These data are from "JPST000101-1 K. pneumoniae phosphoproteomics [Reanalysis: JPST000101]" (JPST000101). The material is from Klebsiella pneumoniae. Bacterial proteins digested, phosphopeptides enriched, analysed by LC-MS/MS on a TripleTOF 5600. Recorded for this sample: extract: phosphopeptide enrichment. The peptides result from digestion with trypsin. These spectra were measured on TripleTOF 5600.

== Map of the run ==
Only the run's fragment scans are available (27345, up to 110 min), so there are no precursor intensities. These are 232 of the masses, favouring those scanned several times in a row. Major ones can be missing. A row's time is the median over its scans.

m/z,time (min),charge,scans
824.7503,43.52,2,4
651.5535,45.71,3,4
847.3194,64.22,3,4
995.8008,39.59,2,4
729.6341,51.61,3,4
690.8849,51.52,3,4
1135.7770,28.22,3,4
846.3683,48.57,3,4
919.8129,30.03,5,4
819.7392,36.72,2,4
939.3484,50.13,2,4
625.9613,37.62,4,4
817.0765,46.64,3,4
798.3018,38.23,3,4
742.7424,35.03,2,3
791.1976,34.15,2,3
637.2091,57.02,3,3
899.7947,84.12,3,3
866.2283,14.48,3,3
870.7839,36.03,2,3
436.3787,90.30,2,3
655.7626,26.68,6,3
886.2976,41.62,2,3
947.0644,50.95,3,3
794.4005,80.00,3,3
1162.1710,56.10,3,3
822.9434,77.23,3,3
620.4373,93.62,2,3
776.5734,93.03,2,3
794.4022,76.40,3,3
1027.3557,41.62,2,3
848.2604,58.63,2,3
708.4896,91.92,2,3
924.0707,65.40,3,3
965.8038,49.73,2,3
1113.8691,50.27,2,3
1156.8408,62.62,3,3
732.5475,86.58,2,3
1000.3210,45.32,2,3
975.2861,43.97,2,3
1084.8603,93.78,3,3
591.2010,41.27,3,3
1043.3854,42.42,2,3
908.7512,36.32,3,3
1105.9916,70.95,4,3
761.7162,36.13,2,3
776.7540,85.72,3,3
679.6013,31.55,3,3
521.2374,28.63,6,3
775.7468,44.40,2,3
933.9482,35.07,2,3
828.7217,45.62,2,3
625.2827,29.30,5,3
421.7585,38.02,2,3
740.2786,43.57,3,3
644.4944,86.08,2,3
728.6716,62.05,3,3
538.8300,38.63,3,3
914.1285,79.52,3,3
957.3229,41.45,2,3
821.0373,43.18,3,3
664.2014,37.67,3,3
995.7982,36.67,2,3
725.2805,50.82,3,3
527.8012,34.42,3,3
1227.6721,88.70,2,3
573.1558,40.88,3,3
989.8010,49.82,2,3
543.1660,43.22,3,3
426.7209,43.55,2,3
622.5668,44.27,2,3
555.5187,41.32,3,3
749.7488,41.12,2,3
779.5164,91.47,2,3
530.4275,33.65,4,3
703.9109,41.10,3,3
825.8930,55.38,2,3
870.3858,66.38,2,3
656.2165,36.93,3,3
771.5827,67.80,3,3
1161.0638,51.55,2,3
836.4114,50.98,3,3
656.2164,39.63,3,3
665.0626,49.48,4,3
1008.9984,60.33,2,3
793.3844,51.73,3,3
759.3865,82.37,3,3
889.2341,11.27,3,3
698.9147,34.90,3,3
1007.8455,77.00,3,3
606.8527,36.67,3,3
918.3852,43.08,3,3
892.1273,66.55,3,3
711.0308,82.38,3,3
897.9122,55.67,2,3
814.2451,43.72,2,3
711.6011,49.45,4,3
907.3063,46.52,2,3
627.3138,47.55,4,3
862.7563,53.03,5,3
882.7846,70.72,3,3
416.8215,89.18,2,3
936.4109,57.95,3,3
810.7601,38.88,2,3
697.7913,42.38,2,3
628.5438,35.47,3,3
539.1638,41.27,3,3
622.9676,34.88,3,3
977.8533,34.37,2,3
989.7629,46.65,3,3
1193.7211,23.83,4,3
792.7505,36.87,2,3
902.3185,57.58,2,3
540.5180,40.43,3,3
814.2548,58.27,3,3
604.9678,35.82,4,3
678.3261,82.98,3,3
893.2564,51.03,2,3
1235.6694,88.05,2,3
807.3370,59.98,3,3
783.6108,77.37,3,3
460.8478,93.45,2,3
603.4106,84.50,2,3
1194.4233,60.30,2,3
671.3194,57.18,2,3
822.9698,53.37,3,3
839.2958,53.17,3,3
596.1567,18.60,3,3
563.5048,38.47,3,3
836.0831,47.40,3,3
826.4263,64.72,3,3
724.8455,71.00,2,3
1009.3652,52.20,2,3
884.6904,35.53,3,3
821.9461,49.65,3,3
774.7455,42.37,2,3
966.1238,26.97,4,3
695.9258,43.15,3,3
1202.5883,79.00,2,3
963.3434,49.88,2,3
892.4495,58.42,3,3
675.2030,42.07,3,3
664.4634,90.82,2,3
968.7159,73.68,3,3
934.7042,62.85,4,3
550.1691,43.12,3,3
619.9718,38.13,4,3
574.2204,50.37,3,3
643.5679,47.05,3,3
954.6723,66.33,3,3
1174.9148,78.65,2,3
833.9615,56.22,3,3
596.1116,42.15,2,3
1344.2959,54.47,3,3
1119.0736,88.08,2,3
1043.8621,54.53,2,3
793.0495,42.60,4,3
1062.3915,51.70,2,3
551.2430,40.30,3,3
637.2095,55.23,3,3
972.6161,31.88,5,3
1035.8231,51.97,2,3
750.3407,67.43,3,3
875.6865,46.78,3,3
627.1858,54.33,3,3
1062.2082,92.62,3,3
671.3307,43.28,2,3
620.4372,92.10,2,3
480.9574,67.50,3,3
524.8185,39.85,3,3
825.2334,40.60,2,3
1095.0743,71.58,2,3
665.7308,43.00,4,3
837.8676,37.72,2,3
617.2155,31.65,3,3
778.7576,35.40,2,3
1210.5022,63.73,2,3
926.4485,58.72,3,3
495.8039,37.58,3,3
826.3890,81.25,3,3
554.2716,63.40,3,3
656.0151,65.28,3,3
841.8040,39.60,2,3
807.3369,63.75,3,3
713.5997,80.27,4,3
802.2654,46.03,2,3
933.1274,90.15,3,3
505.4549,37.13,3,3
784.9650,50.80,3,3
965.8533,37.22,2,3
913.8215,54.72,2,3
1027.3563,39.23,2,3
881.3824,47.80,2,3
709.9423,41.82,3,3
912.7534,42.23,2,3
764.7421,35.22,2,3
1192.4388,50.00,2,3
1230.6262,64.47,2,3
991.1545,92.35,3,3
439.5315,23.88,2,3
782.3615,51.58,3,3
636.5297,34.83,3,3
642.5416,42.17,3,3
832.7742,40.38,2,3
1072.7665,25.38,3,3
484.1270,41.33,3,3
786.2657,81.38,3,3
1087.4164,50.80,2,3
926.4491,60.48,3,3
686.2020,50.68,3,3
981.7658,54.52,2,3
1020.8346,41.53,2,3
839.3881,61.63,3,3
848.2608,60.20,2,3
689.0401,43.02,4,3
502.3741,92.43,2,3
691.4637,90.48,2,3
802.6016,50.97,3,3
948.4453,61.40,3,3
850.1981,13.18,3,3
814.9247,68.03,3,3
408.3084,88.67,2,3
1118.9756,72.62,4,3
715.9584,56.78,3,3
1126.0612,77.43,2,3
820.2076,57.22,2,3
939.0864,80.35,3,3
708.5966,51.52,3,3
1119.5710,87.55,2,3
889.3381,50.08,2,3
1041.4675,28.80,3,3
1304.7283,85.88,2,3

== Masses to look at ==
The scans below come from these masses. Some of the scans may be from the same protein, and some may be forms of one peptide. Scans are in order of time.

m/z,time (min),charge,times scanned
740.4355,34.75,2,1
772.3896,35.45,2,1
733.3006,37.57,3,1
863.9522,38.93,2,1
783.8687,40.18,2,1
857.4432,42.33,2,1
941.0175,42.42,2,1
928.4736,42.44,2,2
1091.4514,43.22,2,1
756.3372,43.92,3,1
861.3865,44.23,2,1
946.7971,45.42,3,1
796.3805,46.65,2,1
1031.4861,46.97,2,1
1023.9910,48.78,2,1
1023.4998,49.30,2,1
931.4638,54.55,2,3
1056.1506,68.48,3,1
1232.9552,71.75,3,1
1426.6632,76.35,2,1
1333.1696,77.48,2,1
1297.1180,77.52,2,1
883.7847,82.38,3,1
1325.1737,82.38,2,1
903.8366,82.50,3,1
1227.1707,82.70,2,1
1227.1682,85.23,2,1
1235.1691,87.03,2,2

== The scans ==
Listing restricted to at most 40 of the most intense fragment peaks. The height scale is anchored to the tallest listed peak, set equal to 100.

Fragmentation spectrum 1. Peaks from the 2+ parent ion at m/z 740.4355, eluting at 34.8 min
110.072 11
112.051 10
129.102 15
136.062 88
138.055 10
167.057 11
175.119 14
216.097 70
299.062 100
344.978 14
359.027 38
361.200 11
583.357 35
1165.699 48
Sequence: SQVPAATNKPVVLR
Estimated confidence: 60%
Source protein: 3-hydroxy-5-phosphonooxypentane-2,4-dione thiolase (lsrF, A6TEB4), if the peptide is right
Ions assigned: y1 = 175.119; b2 = 216.097; y11(2+) = 583.357; y11 = 1165.699

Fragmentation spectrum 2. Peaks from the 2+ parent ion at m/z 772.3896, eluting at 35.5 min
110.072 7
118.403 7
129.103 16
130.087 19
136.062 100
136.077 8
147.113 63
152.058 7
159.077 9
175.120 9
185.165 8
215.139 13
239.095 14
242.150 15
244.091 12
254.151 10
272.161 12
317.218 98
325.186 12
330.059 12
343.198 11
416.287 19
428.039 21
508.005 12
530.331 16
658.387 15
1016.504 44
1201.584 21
Sequence: AGLTGQNEDQNVGIK
Estimated confidence: 99%
Source protein: Chaperonin GroEL (groEL, O66026)
Ions assigned: y1-H2O = 129.103; y1-NH3 = 130.087; y1 = 147.113; TG internal = 159.077; LT internal = 215.139; b3 = 242.150; NE internal = 244.091; GLT-H2O internal = 254.151; GLT internal = 272.161; y3 = 317.218; b4-H2O = 325.186; b4 = 343.198; y4 = 416.287; y5 = 530.331; y6 = 658.387; y9 = 1016.504; y11 = 1201.584

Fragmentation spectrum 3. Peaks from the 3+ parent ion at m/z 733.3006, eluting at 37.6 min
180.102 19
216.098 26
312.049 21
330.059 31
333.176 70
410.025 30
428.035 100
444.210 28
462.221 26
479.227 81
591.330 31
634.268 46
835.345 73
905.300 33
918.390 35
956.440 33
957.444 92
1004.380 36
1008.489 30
Sequence: SGTDDDPGC(+57.02)VVIM(+15.99)SNGDEGEK
Estimated confidence: 90%
Source protein: Alpha-amylase (KPZU09_01230, A0A919HPV1)
Ions assigned: y3 = 333.176; y4-H2O = 444.210; y4 = 462.221; y6 = 634.268; y8 = 835.345; b9 = 905.300; b10 = 1004.380

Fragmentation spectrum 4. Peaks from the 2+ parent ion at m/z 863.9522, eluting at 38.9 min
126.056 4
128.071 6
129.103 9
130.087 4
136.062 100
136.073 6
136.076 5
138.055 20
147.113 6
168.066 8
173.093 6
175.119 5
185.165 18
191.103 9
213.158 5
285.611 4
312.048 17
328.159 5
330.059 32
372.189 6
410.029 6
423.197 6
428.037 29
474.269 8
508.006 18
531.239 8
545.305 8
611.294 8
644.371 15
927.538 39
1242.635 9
Sequence: IVSNAGEEPSVVANNVK
Estimated confidence: 90%
Source protein: Chaperonin GroEL (groEL, O66026)
Ions assigned: y1-H2O = 129.103; y1-NH3 = 130.087; y1 = 147.113; a2 = 185.165; b2 = 213.158; VSNA internal = 372.189; y4 = 474.269; y5 = 545.305; y6 = 644.371; y9 = 927.538; y12 = 1242.635

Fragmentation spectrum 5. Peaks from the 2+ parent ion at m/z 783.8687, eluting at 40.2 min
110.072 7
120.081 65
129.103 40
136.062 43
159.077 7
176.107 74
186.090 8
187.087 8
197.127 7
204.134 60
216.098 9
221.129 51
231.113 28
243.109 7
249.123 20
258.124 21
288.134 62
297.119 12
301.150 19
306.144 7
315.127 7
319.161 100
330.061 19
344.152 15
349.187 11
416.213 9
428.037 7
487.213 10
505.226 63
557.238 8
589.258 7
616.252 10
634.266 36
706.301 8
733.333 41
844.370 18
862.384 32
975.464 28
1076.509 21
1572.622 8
Sequence: LSGPVSTMMAC(+57.02)LDGK
Estimated confidence: 50%
Source protein: a variant or close relative of Ecotin (eco, A6TBS4), if the peptide is right
Ions assigned: y1-H2O = 129.103; y2 = 204.134; y3-H2O = 301.150; y3 = 319.161; y10(2+) = 557.238; b10 = 975.464

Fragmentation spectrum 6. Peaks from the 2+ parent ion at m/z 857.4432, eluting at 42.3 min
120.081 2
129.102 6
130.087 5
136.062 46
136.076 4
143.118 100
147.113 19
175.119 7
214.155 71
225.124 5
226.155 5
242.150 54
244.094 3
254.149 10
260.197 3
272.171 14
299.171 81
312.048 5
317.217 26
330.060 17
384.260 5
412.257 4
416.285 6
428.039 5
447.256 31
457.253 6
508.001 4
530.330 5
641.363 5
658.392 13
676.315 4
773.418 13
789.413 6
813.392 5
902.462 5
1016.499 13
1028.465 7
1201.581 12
Compared with scan 2, the neutral mass is about 170.11 Da heavier. Shared peaks include scan 2's y1, y3, y4, y5, y6, y9 and y11. Moved by the same mass: scan 2's b3 to 412.257 (b4 here).
Sequence: (+57.02)-LAGLTGQNEDQNVGIK
Estimated confidence: 70%
Source protein: Chaperonin GroEL (groEL, O66026), if the peptide is right
Ions assigned: y1-H2O = 129.102; y1-NH3 = 130.087; a1 = 143.118; y1 = 147.113; a2 = 214.155; b2 = 242.150; NE internal = 244.094; y2 = 260.197; b3 = 299.171; y3 = 317.217; a4 = 384.260; b4 = 412.257; y4 = 416.285; y5 = 530.330; y6-NH3 = 641.363; y6 = 658.392; y7 = 773.418; y8 = 902.462; y9 = 1016.499; y11 = 1201.581

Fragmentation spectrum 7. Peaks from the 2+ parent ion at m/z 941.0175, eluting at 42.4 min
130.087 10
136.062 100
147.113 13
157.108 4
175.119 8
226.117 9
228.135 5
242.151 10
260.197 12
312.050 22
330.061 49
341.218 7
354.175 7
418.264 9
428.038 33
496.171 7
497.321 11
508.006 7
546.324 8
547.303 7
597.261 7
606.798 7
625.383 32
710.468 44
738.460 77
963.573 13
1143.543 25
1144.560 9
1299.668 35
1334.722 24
Sequence: RQVIQLPQQQDESALK
Estimated confidence: 99%
Source protein: Ecotin (eco, A6TBS4)
Ions assigned: y1-NH3 = 130.087; y1 = 147.113; y2 = 260.197; QVI internal = 341.218; PQQ internal = 354.175; y4 = 418.264; b4 = 497.321; b9(2+) = 546.324; y5 = 547.303; PQQQD internal = 597.261; b5 = 625.383; a6 = 710.468; b6 = 738.460; b8 = 963.573; y10 = 1143.543; b11 = 1334.722

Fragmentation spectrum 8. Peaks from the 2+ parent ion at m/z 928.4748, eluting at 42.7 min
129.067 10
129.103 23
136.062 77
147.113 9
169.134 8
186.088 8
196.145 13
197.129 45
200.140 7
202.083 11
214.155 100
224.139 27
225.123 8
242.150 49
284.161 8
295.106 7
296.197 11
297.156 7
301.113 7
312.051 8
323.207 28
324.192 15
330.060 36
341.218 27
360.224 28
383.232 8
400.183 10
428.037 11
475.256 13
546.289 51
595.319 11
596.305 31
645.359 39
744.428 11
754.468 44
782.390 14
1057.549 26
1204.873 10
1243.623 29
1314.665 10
Sequence: QIVSNAGEEPSVVAN(+0.98)NVK
Estimated confidence: 98%
Source protein: Chaperonin GroEL (groEL, O66026)
Ions assigned: AG internal = 129.067; y1-H2O = 129.103; y1 = 147.113; NA internal = 186.088; SN internal = 202.083; a2 = 214.155; b2-H2O = 224.139; b2-NH3 = 225.123; b2 = 242.150; PSV internal = 284.161; b3-H2O = 323.207; b3-NH3 = 324.192; b3 = 341.218; y3 = 360.224; PSVV internal = 383.232; VAN(+0.98)N internal = 400.183; y4 = 475.256; y5 = 546.289; b6-H2O = 595.319; b6-NH3 = 596.305; y6 = 645.359; y7 = 744.428; y10 = 1057.549; y12 = 1243.623; y13 = 1314.665

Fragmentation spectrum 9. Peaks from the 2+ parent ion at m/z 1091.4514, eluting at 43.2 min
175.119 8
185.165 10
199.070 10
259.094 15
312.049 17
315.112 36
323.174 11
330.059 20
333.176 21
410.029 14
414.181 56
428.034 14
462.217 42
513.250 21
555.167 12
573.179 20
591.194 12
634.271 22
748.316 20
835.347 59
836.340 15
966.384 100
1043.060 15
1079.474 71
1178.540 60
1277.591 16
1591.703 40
Against scan 3, this peptide measures about 15.99 Da lighter. Shared peaks include scan 3's y3, y4, y6 and y8.
Sequence: SGTDDDPGC(+57.02)VVIMSNGDEGEK
Estimated confidence: 99%
Source protein: Alpha-amylase (KPZU09_01230, A0A919HPV1)
Ions assigned: PGC(+57.02) internal = 315.112; y3 = 333.176; PGC(+57.02)V internal = 414.181; y4 = 462.217; PGC(+57.02)VV internal = 513.250; b6-H2O = 573.179; b6 = 591.194; y6 = 634.271; y7 = 748.316; y8 = 835.347; y9 = 966.384; y10 = 1079.474; y11 = 1178.540; y12 = 1277.591; y15 = 1591.703

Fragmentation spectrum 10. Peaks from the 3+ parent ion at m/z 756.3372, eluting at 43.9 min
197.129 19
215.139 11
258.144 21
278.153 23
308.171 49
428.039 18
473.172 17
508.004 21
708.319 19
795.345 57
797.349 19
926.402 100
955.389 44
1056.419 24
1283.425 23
Sequence: GIHPNYDEITATC(+57.02)SC(+57.02)GNVMK
Estimated confidence: 90%
Source protein: Large ribosomal subunit protein bL31 (rpmE, A6TGC6)
Ions assigned: IT-H2O internal = 197.129; IT internal = 215.139; y2 = 278.153; b3 = 308.171; y6 = 708.319; y7 = 795.345; b7 = 797.349; b8 = 926.402; y8 = 955.389; y9 = 1056.419

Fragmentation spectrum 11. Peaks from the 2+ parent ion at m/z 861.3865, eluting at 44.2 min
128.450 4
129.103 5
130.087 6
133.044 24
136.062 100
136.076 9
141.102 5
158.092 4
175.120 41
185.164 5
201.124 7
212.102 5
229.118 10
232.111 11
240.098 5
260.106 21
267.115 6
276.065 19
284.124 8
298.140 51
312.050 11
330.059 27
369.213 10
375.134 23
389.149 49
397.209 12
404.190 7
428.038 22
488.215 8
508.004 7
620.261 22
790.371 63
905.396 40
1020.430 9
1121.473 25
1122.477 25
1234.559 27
Sequence: IDC(+57.02)VITDDGISENDR
Estimated confidence: 99%
Source protein: Transcriptional regulator (glpR_4, A0A081M170)
Ions assigned: immonium C(cam) = 133.044; y1-NH3 = 158.092; y1 = 175.120; a2 = 201.124; b2 = 229.118; C(+57.02)V-CO internal = 232.111; C(+57.02)V internal = 260.106; DC(+57.02) internal = 276.065; DC(+57.02)V internal = 375.134; b3 = 389.149; y3 = 404.190; b4 = 488.215; y5 = 620.261; y7 = 790.371; y8 = 905.396; y9 = 1020.430; y10 = 1121.473; y10 iso1 = 1122.477; y11 = 1234.559

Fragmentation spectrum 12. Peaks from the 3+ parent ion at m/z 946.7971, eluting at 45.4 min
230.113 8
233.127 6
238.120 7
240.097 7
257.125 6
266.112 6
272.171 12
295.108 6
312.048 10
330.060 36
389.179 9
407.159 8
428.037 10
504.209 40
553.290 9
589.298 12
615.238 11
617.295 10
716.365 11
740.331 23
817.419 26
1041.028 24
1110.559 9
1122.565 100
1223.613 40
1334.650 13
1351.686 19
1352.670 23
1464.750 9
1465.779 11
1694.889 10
Sequence: QTASNQQPYQDLLQTPAHTNTTQPR
Estimated confidence: 90%
Source protein: Cell division protein FtsN (ftsN_2, A0A2X3CFV8)
Ions assigned: b2 = 230.113; QQ internal = 257.125; y2 = 272.171; QPY internal = 389.179; YQD internal = 407.159; PYQD internal = 504.209; PYQDL internal = 617.295; y6 = 716.365; b7-H2O = 740.331; y7 = 817.419; y18(2+) = 1041.028; y10 = 1122.565; y11 = 1223.613; y12-NH3 = 1334.650; y12 = 1351.686; y13 = 1464.750

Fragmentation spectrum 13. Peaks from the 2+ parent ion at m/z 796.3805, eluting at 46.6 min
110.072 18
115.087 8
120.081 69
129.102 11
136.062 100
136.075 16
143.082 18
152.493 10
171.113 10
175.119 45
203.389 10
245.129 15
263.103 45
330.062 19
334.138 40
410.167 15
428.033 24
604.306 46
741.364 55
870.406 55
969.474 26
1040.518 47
Sequence: AAFDFAVEHNSVER
Estimated confidence: 99%
Source protein: ATP synthase subunit delta (atpH, A6TG39)
Ions assigned: immonium H = 110.072; a2 = 115.087; immonium F = 120.081; b2 = 143.082; AV internal = 171.113; y1 = 175.119; FD internal = 263.103; AFD internal = 334.138; y5 = 604.306; y6 = 741.364; y7 = 870.406; y8 = 969.474; y9 = 1040.518

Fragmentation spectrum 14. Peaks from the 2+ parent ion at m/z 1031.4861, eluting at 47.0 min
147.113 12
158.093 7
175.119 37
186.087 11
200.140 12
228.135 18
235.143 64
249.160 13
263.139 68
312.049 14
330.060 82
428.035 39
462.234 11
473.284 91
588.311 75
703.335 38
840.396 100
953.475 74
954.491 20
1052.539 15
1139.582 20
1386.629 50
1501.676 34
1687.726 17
Sequence: VYLNADSC(+57.02)SVIHDDALNR
Estimated confidence: 99%
Source protein: Putative glucose-6-phosphate 1-epimerase (G5628_08090, A0A6G4M7A5)
Ions assigned: y1-NH3 = 158.093; y1 = 175.119; NA internal = 186.087; LN-CO internal = 200.140; LN internal = 228.135; a2 = 235.143; b2 = 263.139; YLNA internal = 462.234; y4 = 473.284; y5 = 588.311; y6 = 703.335; y7 = 840.396; y8 = 953.475; y10 = 1139.582; y13 = 1501.676

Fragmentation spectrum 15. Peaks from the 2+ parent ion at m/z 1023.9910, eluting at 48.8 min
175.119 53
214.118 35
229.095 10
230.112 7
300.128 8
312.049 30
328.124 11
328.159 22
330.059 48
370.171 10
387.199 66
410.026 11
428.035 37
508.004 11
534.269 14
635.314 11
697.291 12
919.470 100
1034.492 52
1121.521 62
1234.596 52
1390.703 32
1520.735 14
Sequence: VNNAEEGVLSN(+0.98)GVQTFPDR
Estimated confidence: 99%
Source protein: Putative glucose-6-phosphate 1-epimerase (G5628_08090, A0A6G4M7A5)
Ions assigned: y1 = 175.119; b2 = 214.118; QT internal = 230.112; NNA internal = 300.128; b3 = 328.159; y3-NH3 = 370.171; y3 = 387.199; y4 = 534.269; y5 = 635.314; y8 = 919.470; y9 = 1034.492; y10 = 1121.521; y11 = 1234.596; y13 = 1390.703

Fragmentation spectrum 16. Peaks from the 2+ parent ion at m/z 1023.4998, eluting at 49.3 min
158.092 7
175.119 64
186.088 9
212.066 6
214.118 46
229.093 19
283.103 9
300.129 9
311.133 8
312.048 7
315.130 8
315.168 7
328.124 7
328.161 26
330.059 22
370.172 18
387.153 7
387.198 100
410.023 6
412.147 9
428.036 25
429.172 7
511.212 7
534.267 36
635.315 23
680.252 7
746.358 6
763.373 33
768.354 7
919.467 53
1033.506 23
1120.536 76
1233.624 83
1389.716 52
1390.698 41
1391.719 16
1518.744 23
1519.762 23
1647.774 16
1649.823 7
Compared with scan 15, the neutral mass is about 0.98 Da lighter. The peaks in common include scan 15's b2, b3, y1, y3, y4, y5 and y8. Shifted by that mass: scan 15's y9 to 1033.506, y10 to 1120.536, y11 to 1233.624, y13 to 1389.716.
Sequence: VNNAEEGVLSNGVQTFPDR
Estimated confidence: 99%
Source protein: Putative glucose-6-phosphate 1-epimerase (G5628_08090, A0A6G4M7A5)
Ions assigned: y1-NH3 = 158.092; y1 = 175.119; NA internal = 186.088; b2 = 214.118; NN internal = 229.093; NNA internal = 300.129; b3-NH3 = 311.133; NAE internal = 315.130; LSN internal = 315.168; b3 = 328.161; y3-NH3 = 370.172; AEEG internal = 387.153; y3 = 387.198; NNAE internal = 429.172; b5-NH3 = 511.212; y4 = 534.267; y5 = 635.315; y6 = 763.373; y8 = 919.467; y9 = 1033.506; y10 = 1120.536; y11 = 1233.624; y13 = 1389.716; y14 = 1518.744

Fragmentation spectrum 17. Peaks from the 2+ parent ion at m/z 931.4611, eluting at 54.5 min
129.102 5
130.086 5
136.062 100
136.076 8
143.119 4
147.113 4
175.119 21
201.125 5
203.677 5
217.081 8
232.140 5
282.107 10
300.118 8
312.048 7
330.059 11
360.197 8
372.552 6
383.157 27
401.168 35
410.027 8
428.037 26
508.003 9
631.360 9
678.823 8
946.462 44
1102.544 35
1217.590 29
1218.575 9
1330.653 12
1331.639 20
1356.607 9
Sequence: DTTTIIDGVGEESAIQGR
Estimated confidence: 99%
Source protein: Chaperonin GroEL (groEL, O66026)
Ions assigned: y1 = 175.119; b2 = 217.081; y2 = 232.140; b3-H2O = 300.118; y3 = 360.197; b4-H2O = 401.168; y6 = 631.360; y9 = 946.462; b11 = 1102.544; y12 = 1217.590; y13 = 1330.653

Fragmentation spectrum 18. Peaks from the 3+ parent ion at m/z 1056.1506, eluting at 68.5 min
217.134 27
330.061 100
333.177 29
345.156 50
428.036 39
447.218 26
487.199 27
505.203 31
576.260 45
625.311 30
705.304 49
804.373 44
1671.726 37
Sequence: AFGGGADFVMLGGMLAGHEESGGTIVEENGEK
Estimated confidence: 60%
Source protein: GMP reductase (guaC, A6T4P6), if the peptide is right
Ions assigned: y3 = 333.177; y4 = 447.218; y5 = 576.260; y6 = 705.304; y7 = 804.373; y16 = 1671.726

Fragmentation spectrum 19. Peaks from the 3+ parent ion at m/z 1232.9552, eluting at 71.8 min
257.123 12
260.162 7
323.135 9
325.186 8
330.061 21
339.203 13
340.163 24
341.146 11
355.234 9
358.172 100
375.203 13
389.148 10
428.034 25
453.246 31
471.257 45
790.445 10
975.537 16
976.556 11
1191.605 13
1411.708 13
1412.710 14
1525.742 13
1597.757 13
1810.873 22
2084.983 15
Sequence: TQQILSQNPQLNFVC(+57.02)IDVANGYSEHFVQFVAK picked at isotope +2
Estimated confidence: 45%
Could also be: TQQILSQNPQLNFVC(+57.02)IDVAN(+0.98)GYSEHFVQFVAK picked at isotope +1 [10%]
The extra dalton could be deamidation or an isotope peak.
Source protein: GMP reductase (guaC, A6T4P6), if the peptide is right
Ions assigned for the first candidate: QQ internal = 257.123; PQL internal = 339.203; b3-H2O = 340.163; b3-NH3 = 341.146; QIL internal = 355.234; b3 = 358.172; LNF internal = 375.203; C(+57.02)ID internal = 389.148; b4-H2O = 453.246; b4 = 471.257; y8 = 975.537; y10 = 1191.605; y12 = 1411.708; y12 iso1 = 1412.710; y13 = 1525.742; y16 = 1810.873

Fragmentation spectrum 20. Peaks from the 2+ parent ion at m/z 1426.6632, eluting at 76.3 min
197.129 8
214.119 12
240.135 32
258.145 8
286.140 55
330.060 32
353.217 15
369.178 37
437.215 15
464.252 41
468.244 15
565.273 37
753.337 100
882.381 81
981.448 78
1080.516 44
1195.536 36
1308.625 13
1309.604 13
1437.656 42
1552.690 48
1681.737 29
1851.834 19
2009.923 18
Sequence: EGVITVEDGTGLEDELDVVEGMQFDR
Estimated confidence: 99%
Source protein: Chaperonin GroEL (groEL, O66026)
Ions assigned: a3 = 258.145; b3 = 286.140; y3 = 437.215; y4 = 565.273; y6 = 753.337; y7 = 882.381; y8 = 981.448; y9 = 1080.516; y10 = 1195.536; y11 = 1308.625; y12 = 1437.656; y13 = 1552.690; y14 = 1681.737; y16 = 1851.834; y18 = 2009.923

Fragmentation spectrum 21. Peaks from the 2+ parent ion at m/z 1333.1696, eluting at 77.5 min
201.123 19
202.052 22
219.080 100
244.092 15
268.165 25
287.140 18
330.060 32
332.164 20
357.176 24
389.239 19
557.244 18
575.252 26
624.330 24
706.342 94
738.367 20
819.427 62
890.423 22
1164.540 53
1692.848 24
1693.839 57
Sequence: AM(+15.99)LQDIATLTGGTVISEEIGMELEK
Estimated confidence: 90%
Source protein: Chaperonin GroEL (groEL, O66026)
Ions assigned: TV internal = 201.123; b2 = 219.080; QD internal = 244.092; b3-CH4SO = 268.165; b3 = 332.164; LQD internal = 357.176; y3 = 389.239; b5-H2O = 557.244; b5 = 575.252; y6 = 706.342; y7 = 819.427; y10 = 1164.540; y16 = 1692.848

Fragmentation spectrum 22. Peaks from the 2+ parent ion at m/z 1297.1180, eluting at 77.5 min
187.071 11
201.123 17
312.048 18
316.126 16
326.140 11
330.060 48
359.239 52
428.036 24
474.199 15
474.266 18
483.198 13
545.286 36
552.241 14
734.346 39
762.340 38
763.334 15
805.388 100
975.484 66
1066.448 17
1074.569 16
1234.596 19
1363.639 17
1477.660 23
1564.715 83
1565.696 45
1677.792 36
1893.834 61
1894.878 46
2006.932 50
Sequence: ASGGNSILSELSNEC(+57.02)VAVAMEDALR
Estimated confidence: 99%
Source protein: 3-hydroxy-5-phosphonooxypentane-2,4-dione thiolase (lsrF, A6TEB4)
Ions assigned: DA internal = 187.071; SI internal = 201.123; SGGN internal = 316.126; y3 = 359.239; b6 = 474.199; y4 = 474.266; y6 = 734.346; y7 = 805.388; y9 = 975.484; y10 = 1074.569; y11 = 1234.596; y12 = 1363.639; y13 = 1477.660; y14 = 1564.715; y15 = 1677.792; y17 = 1893.834; y18 = 2006.932

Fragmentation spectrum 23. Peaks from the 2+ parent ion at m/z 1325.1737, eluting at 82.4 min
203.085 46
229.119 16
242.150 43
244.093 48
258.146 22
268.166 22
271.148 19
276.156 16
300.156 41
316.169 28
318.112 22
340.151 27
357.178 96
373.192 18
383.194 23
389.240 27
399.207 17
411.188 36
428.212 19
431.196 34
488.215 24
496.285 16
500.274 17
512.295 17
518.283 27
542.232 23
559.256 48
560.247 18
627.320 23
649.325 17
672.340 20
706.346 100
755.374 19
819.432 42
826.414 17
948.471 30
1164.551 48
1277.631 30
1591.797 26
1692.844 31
Against scan 21, the neutral mass is about 15.99 Da lighter. Recurring here: scan 21's y3, y6, y7, y10 and y16. Shifted by that mass: scan 21's b2 to 203.085, b3 to 316.169, b5 to 559.256.
Sequence: AMLQDIATLTGGTVISEEIGMELEK
Estimated confidence: 98%
Source protein: Chaperonin GroEL (groEL, O66026)
Ions assigned: b2 = 203.085; DI internal = 229.119; LQ internal = 242.150; QD internal = 244.093; y2-H2O = 258.146; y2 = 276.156; DIA internal = 300.156; b3 = 316.169; GME internal = 318.112; LQD internal = 357.178; MLQ internal = 373.192; y3 = 389.240; QDIA internal = 428.212; EIGM internal = 431.196; MLQD internal = 488.215; y4-H2O = 500.274; y4 = 518.283; b5-NH3 = 542.232; b5 = 559.256; y5 = 649.325; b6 = 672.340; y6 = 706.346; y7 = 819.432; b8-H2O = 826.414; y8 = 948.471; y10 = 1164.551; y11 = 1277.631; y15 = 1591.797; y16 = 1692.844

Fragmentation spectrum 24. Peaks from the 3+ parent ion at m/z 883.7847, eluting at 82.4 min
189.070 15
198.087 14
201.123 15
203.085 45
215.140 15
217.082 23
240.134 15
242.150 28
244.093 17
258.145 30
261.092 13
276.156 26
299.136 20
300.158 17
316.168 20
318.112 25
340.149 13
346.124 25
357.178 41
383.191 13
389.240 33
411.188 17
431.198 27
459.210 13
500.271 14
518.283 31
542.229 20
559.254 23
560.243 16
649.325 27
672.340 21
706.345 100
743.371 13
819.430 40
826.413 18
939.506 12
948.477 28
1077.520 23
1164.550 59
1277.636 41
The same neutral mass as scan 23, at another charge and at about the same time. The peaks in common include that scan's y3, y4, y5, y6, y7, y8, y10 and y11.
Sequence: AMLQDIATLTGGTVISEEIGMELEK
Estimated confidence: 99%
Source protein: Chaperonin GroEL (groEL, O66026)
Ions assigned: GM internal = 189.070; TV internal = 201.123; b2 = 203.085; TL internal = 215.140; SE internal = 217.082; LQ internal = 242.150; QD internal = 244.093; y2-H2O = 258.145; ME internal = 261.092; y2 = 276.156; DIA internal = 300.158; b3 = 316.168; GME internal = 318.112; SEE internal = 346.124; LQD internal = 357.178; y3 = 389.240; EIGM internal = 431.198; ISEE internal = 459.210; y4-H2O = 500.271; y4 = 518.283; b5-NH3 = 542.229; b5 = 559.254; y5 = 649.325; b6 = 672.340; y6 = 706.345; b7 = 743.371; y7 = 819.430; b8-H2O = 826.413; b9-H2O = 939.506; y8 = 948.477; y9 = 1077.520; y10 = 1164.550; y11 = 1277.636

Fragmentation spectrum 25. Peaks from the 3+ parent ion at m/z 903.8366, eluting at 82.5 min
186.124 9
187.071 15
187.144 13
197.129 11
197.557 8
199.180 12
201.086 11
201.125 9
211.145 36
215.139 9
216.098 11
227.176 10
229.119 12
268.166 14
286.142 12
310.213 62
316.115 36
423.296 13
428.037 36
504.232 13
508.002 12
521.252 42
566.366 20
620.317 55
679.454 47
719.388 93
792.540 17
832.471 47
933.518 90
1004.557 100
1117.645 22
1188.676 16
Sequence: AGKPLVIIAEDVEGEALATLVVNTMR
Estimated confidence: 90%
Source protein: Chaperonin GroEL (groEL, O66026)
Ions assigned: GK internal = 186.124; EG internal = 187.071; TL-CO internal = 187.144; TL-H2O internal = 197.129; II-CO internal = 199.180; AE internal = 201.086; VE-CO internal = 201.125; PL internal = 211.145; TL internal = 215.139; NT internal = 216.098; II internal = 227.176; VE internal = 229.119; VEG internal = 286.142; PLV internal = 310.213; AED internal = 316.115; PLVI internal = 423.296; y4-NH3 = 504.232; y4 = 521.252; b6 = 566.366; y5 = 620.317; b7 = 679.454; y6 = 719.388; b8 = 792.540; y7 = 832.471; y8 = 933.518; y9 = 1004.557; y10 = 1117.645; y11 = 1188.676

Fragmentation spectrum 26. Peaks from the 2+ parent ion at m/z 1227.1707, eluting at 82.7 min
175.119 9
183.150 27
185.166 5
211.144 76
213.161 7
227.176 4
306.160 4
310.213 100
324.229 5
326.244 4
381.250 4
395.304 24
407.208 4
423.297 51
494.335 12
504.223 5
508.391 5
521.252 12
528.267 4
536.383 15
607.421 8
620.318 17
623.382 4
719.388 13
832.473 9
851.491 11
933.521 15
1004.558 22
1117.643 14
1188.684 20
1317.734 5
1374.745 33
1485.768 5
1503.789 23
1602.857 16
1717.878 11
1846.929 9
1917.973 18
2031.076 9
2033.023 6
Relative to scan 25, the neutral mass is about 256.16 Da lighter. The peaks in common include scan 25's y4, y5, y6, y7, y8, y9, y10 and y11. Moved by the same mass: that scan's b6 to 310.213 (b3 here), b7 to 423.297 (b4 here), b8 to 536.383 (b5 here).
Sequence: PLVIIAEDVEGEALATLVVNTMR
Estimated confidence: 99%
Source protein: Chaperonin GroEL (groEL, O66026)
Ions assigned: y1 = 175.119; a2 = 183.150; LV-CO internal = 185.166; b2 = 211.144; LV internal = 213.161; II internal = 227.176; y2 = 306.160; b3 = 310.213; LVI internal = 326.244; a4 = 395.304; y3 = 407.208; b4 = 423.297; y4-NH3 = 504.223; a5 = 508.391; y4 = 521.252; b5 = 536.383; b6 = 607.421; y5 = 620.318; y6 = 719.388; y7 = 832.473; b8 = 851.491; y8 = 933.521; y9 = 1004.558; y10 = 1117.643; y11 = 1188.684; y12 = 1317.734; y13 = 1374.745; y14-H2O = 1485.768; y14 = 1503.789; y15 = 1602.857; y16 = 1717.878; y17 = 1846.929; y18 = 1917.973

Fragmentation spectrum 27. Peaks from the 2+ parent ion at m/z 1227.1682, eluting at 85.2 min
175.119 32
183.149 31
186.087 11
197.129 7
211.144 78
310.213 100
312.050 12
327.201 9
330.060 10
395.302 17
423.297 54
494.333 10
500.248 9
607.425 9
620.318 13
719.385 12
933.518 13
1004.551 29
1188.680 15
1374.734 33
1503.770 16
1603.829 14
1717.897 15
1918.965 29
The same precursor as scan 26, but 3 min later. Shared peaks include scan 26's y5, y6, y8, y9, y11, y13, y14 and y16.
Sequence: PLVIIAEDVEGEALATLVVNTMR
Estimated confidence: 98%
Source protein: Chaperonin GroEL (groEL, O66026)
Ions assigned: y1 = 175.119; a2 = 183.149; b2 = 211.144; b3 = 310.213; a4 = 395.302; b4 = 423.297; b6 = 607.425; y5 = 620.318; y6 = 719.385; y8 = 933.518; y9 = 1004.551; y11 = 1188.680; y13 = 1374.734; y14 = 1503.770; y16 = 1717.897

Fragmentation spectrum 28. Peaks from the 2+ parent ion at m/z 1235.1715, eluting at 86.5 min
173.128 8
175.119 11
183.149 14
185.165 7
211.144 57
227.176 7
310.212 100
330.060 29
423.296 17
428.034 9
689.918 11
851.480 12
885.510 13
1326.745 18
Against scan 26, this peptide measures about 16.00 Da heavier. The peaks in common include that scan's b2, b3, b4, b8 and y1.
Sequence: PLVIIAEDVEGEALATLVVNTM(+15.99)R
Estimated confidence: 60%
Source protein: Chaperonin GroEL (groEL, O66026), if the peptide is right
Ions assigned: y1 = 175.119; a2 = 183.149; b2 = 211.144; II internal = 227.176; b3 = 310.212; b4 = 423.296; b8 = 851.480; y8-CH4SO = 885.510; y13-CH4SO = 1326.745

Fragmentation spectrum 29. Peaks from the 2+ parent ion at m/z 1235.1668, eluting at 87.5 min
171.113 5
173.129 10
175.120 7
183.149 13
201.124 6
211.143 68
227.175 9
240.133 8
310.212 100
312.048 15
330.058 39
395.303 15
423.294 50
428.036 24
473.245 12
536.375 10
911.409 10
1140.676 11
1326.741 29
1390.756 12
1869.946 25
Against scan 26, the neutral mass is about 15.99 Da heavier. The peaks in common include that scan's b2, b3, b4, b5 and y1. Shifted by that mass: scan 26's y13 to 1390.756.
Sequence: PLVIIAEDVEGEALATLVVNTM(+15.99)R
Estimated confidence: 90%
Source protein: Chaperonin GroEL (groEL, O66026)
Ions assigned: y1 = 175.120; a2 = 183.149; b2 = 211.143; II internal = 227.175; b3 = 310.212; a4 = 395.303; b4 = 423.294; y4-CH4SO = 473.245; b5 = 536.375; y11-CH4SO = 1140.676; y13-CH4SO = 1326.741; y13 = 1390.756; y18-CH4SO = 1869.946

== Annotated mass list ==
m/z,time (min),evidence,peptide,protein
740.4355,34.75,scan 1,SQVPAATNKPVVLR (uncertain),"lsrF, if the peptide is right"
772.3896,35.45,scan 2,AGLTGQNEDQNVGIK,groEL
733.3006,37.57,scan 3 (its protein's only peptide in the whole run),SGTDDDPGC(+57.02)VVIM(+15.99)SNGDEGEK,Alpha-amylase (A0A919HPV1) (rests on one peptide)
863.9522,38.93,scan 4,IVSNAGEEPSVVANNVK,groEL
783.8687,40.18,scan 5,LSGPVSTMMAC(+57.02)LDGK (uncertain),"a variant or close relative of eco, if the peptide is right"
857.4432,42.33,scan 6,(+57.02)-LAGLTGQNEDQNVGIK (uncertain),"groEL, if the peptide is right"
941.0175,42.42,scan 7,RQVIQLPQQQDESALK,eco
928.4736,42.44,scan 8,QIVSNAGEEPSVVAN(+0.98)NVK,groEL
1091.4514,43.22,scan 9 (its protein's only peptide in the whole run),SGTDDDPGC(+57.02)VVIMSNGDEGEK,Alpha-amylase (A0A919HPV1) (rests on one peptide)
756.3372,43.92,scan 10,GIHPNYDEITATC(+57.02)SC(+57.02)GNVMK,rpmE
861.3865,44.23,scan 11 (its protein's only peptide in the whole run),IDC(+57.02)VITDDGISENDR,Transcriptional regulator (A0A081M170) (rests on one peptide)
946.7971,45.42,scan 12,QTASNQQPYQDLLQTPAHTNTTQPR,Cell division protein FtsN (A0A2X3CFV8)
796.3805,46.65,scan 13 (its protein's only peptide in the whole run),AAFDFAVEHNSVER,atpH (rests on one peptide)
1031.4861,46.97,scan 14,VYLNADSC(+57.02)SVIHDDALNR,Putative glucose-6-phosphate 1-epimerase (A0A6G4M7A5)
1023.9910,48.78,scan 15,VNNAEEGVLSN(+0.98)GVQTFPDR,Putative glucose-6-phosphate 1-epimerase (A0A6G4M7A5)
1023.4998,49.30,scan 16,VNNAEEGVLSNGVQTFPDR,Putative glucose-6-phosphate 1-epimerase (A0A6G4M7A5)
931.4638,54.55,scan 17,DTTTIIDGVGEESAIQGR,groEL
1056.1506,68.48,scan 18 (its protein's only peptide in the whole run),AFGGGADFVMLGGMLAGHEESGGTIVEENGEK (uncertain),"guaC, if the peptide is right (rests on one peptide)"
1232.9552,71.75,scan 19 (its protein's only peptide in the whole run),TQQILSQNPQLNFVC(+57.02)IDVANGYSEHFVQFVAK picked at isotope +2 (only a guess),"guaC, if the peptide is right (rests on one peptide)"
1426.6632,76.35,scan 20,EGVITVEDGTGLEDELDVVEGMQFDR,groEL
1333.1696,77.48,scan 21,AM(+15.99)LQDIATLTGGTVISEEIGMELEK,groEL
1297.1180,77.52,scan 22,ASGGNSILSELSNEC(+57.02)VAVAMEDALR,lsrF
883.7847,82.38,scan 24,AMLQDIATLTGGTVISEEIGMELEK,groEL
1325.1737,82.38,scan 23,AMLQDIATLTGGTVISEEIGMELEK,groEL
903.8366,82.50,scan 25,AGKPLVIIAEDVEGEALATLVVNTMR,groEL
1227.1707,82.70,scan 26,PLVIIAEDVEGEALATLVVNTMR,groEL
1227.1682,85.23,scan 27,PLVIIAEDVEGEALATLVVNTMR,groEL
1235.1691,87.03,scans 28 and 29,PLVIIAEDVEGEALATLVVNTM(+15.99)R,groEL

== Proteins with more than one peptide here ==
- Scans 2, 4, 8, 17, 20, 21, 23, 24, 25, 26, 27 and 29: 8 peptides of Chaperonin GroEL (groEL, O66026). These scans cover residues 171-196, 242-267, 286-310, 327-344, 426-440 and 452-469 of its 547 residues. Scans 6 and 28 may belong here too.
- Scans 14, 15 and 16: 2 peptides of Putative glucose-6-phosphate 1-epimerase (G5628_08090, A0A6G4M7A5). These scans cover residues 188-206 and 210-227 of its 295 residues.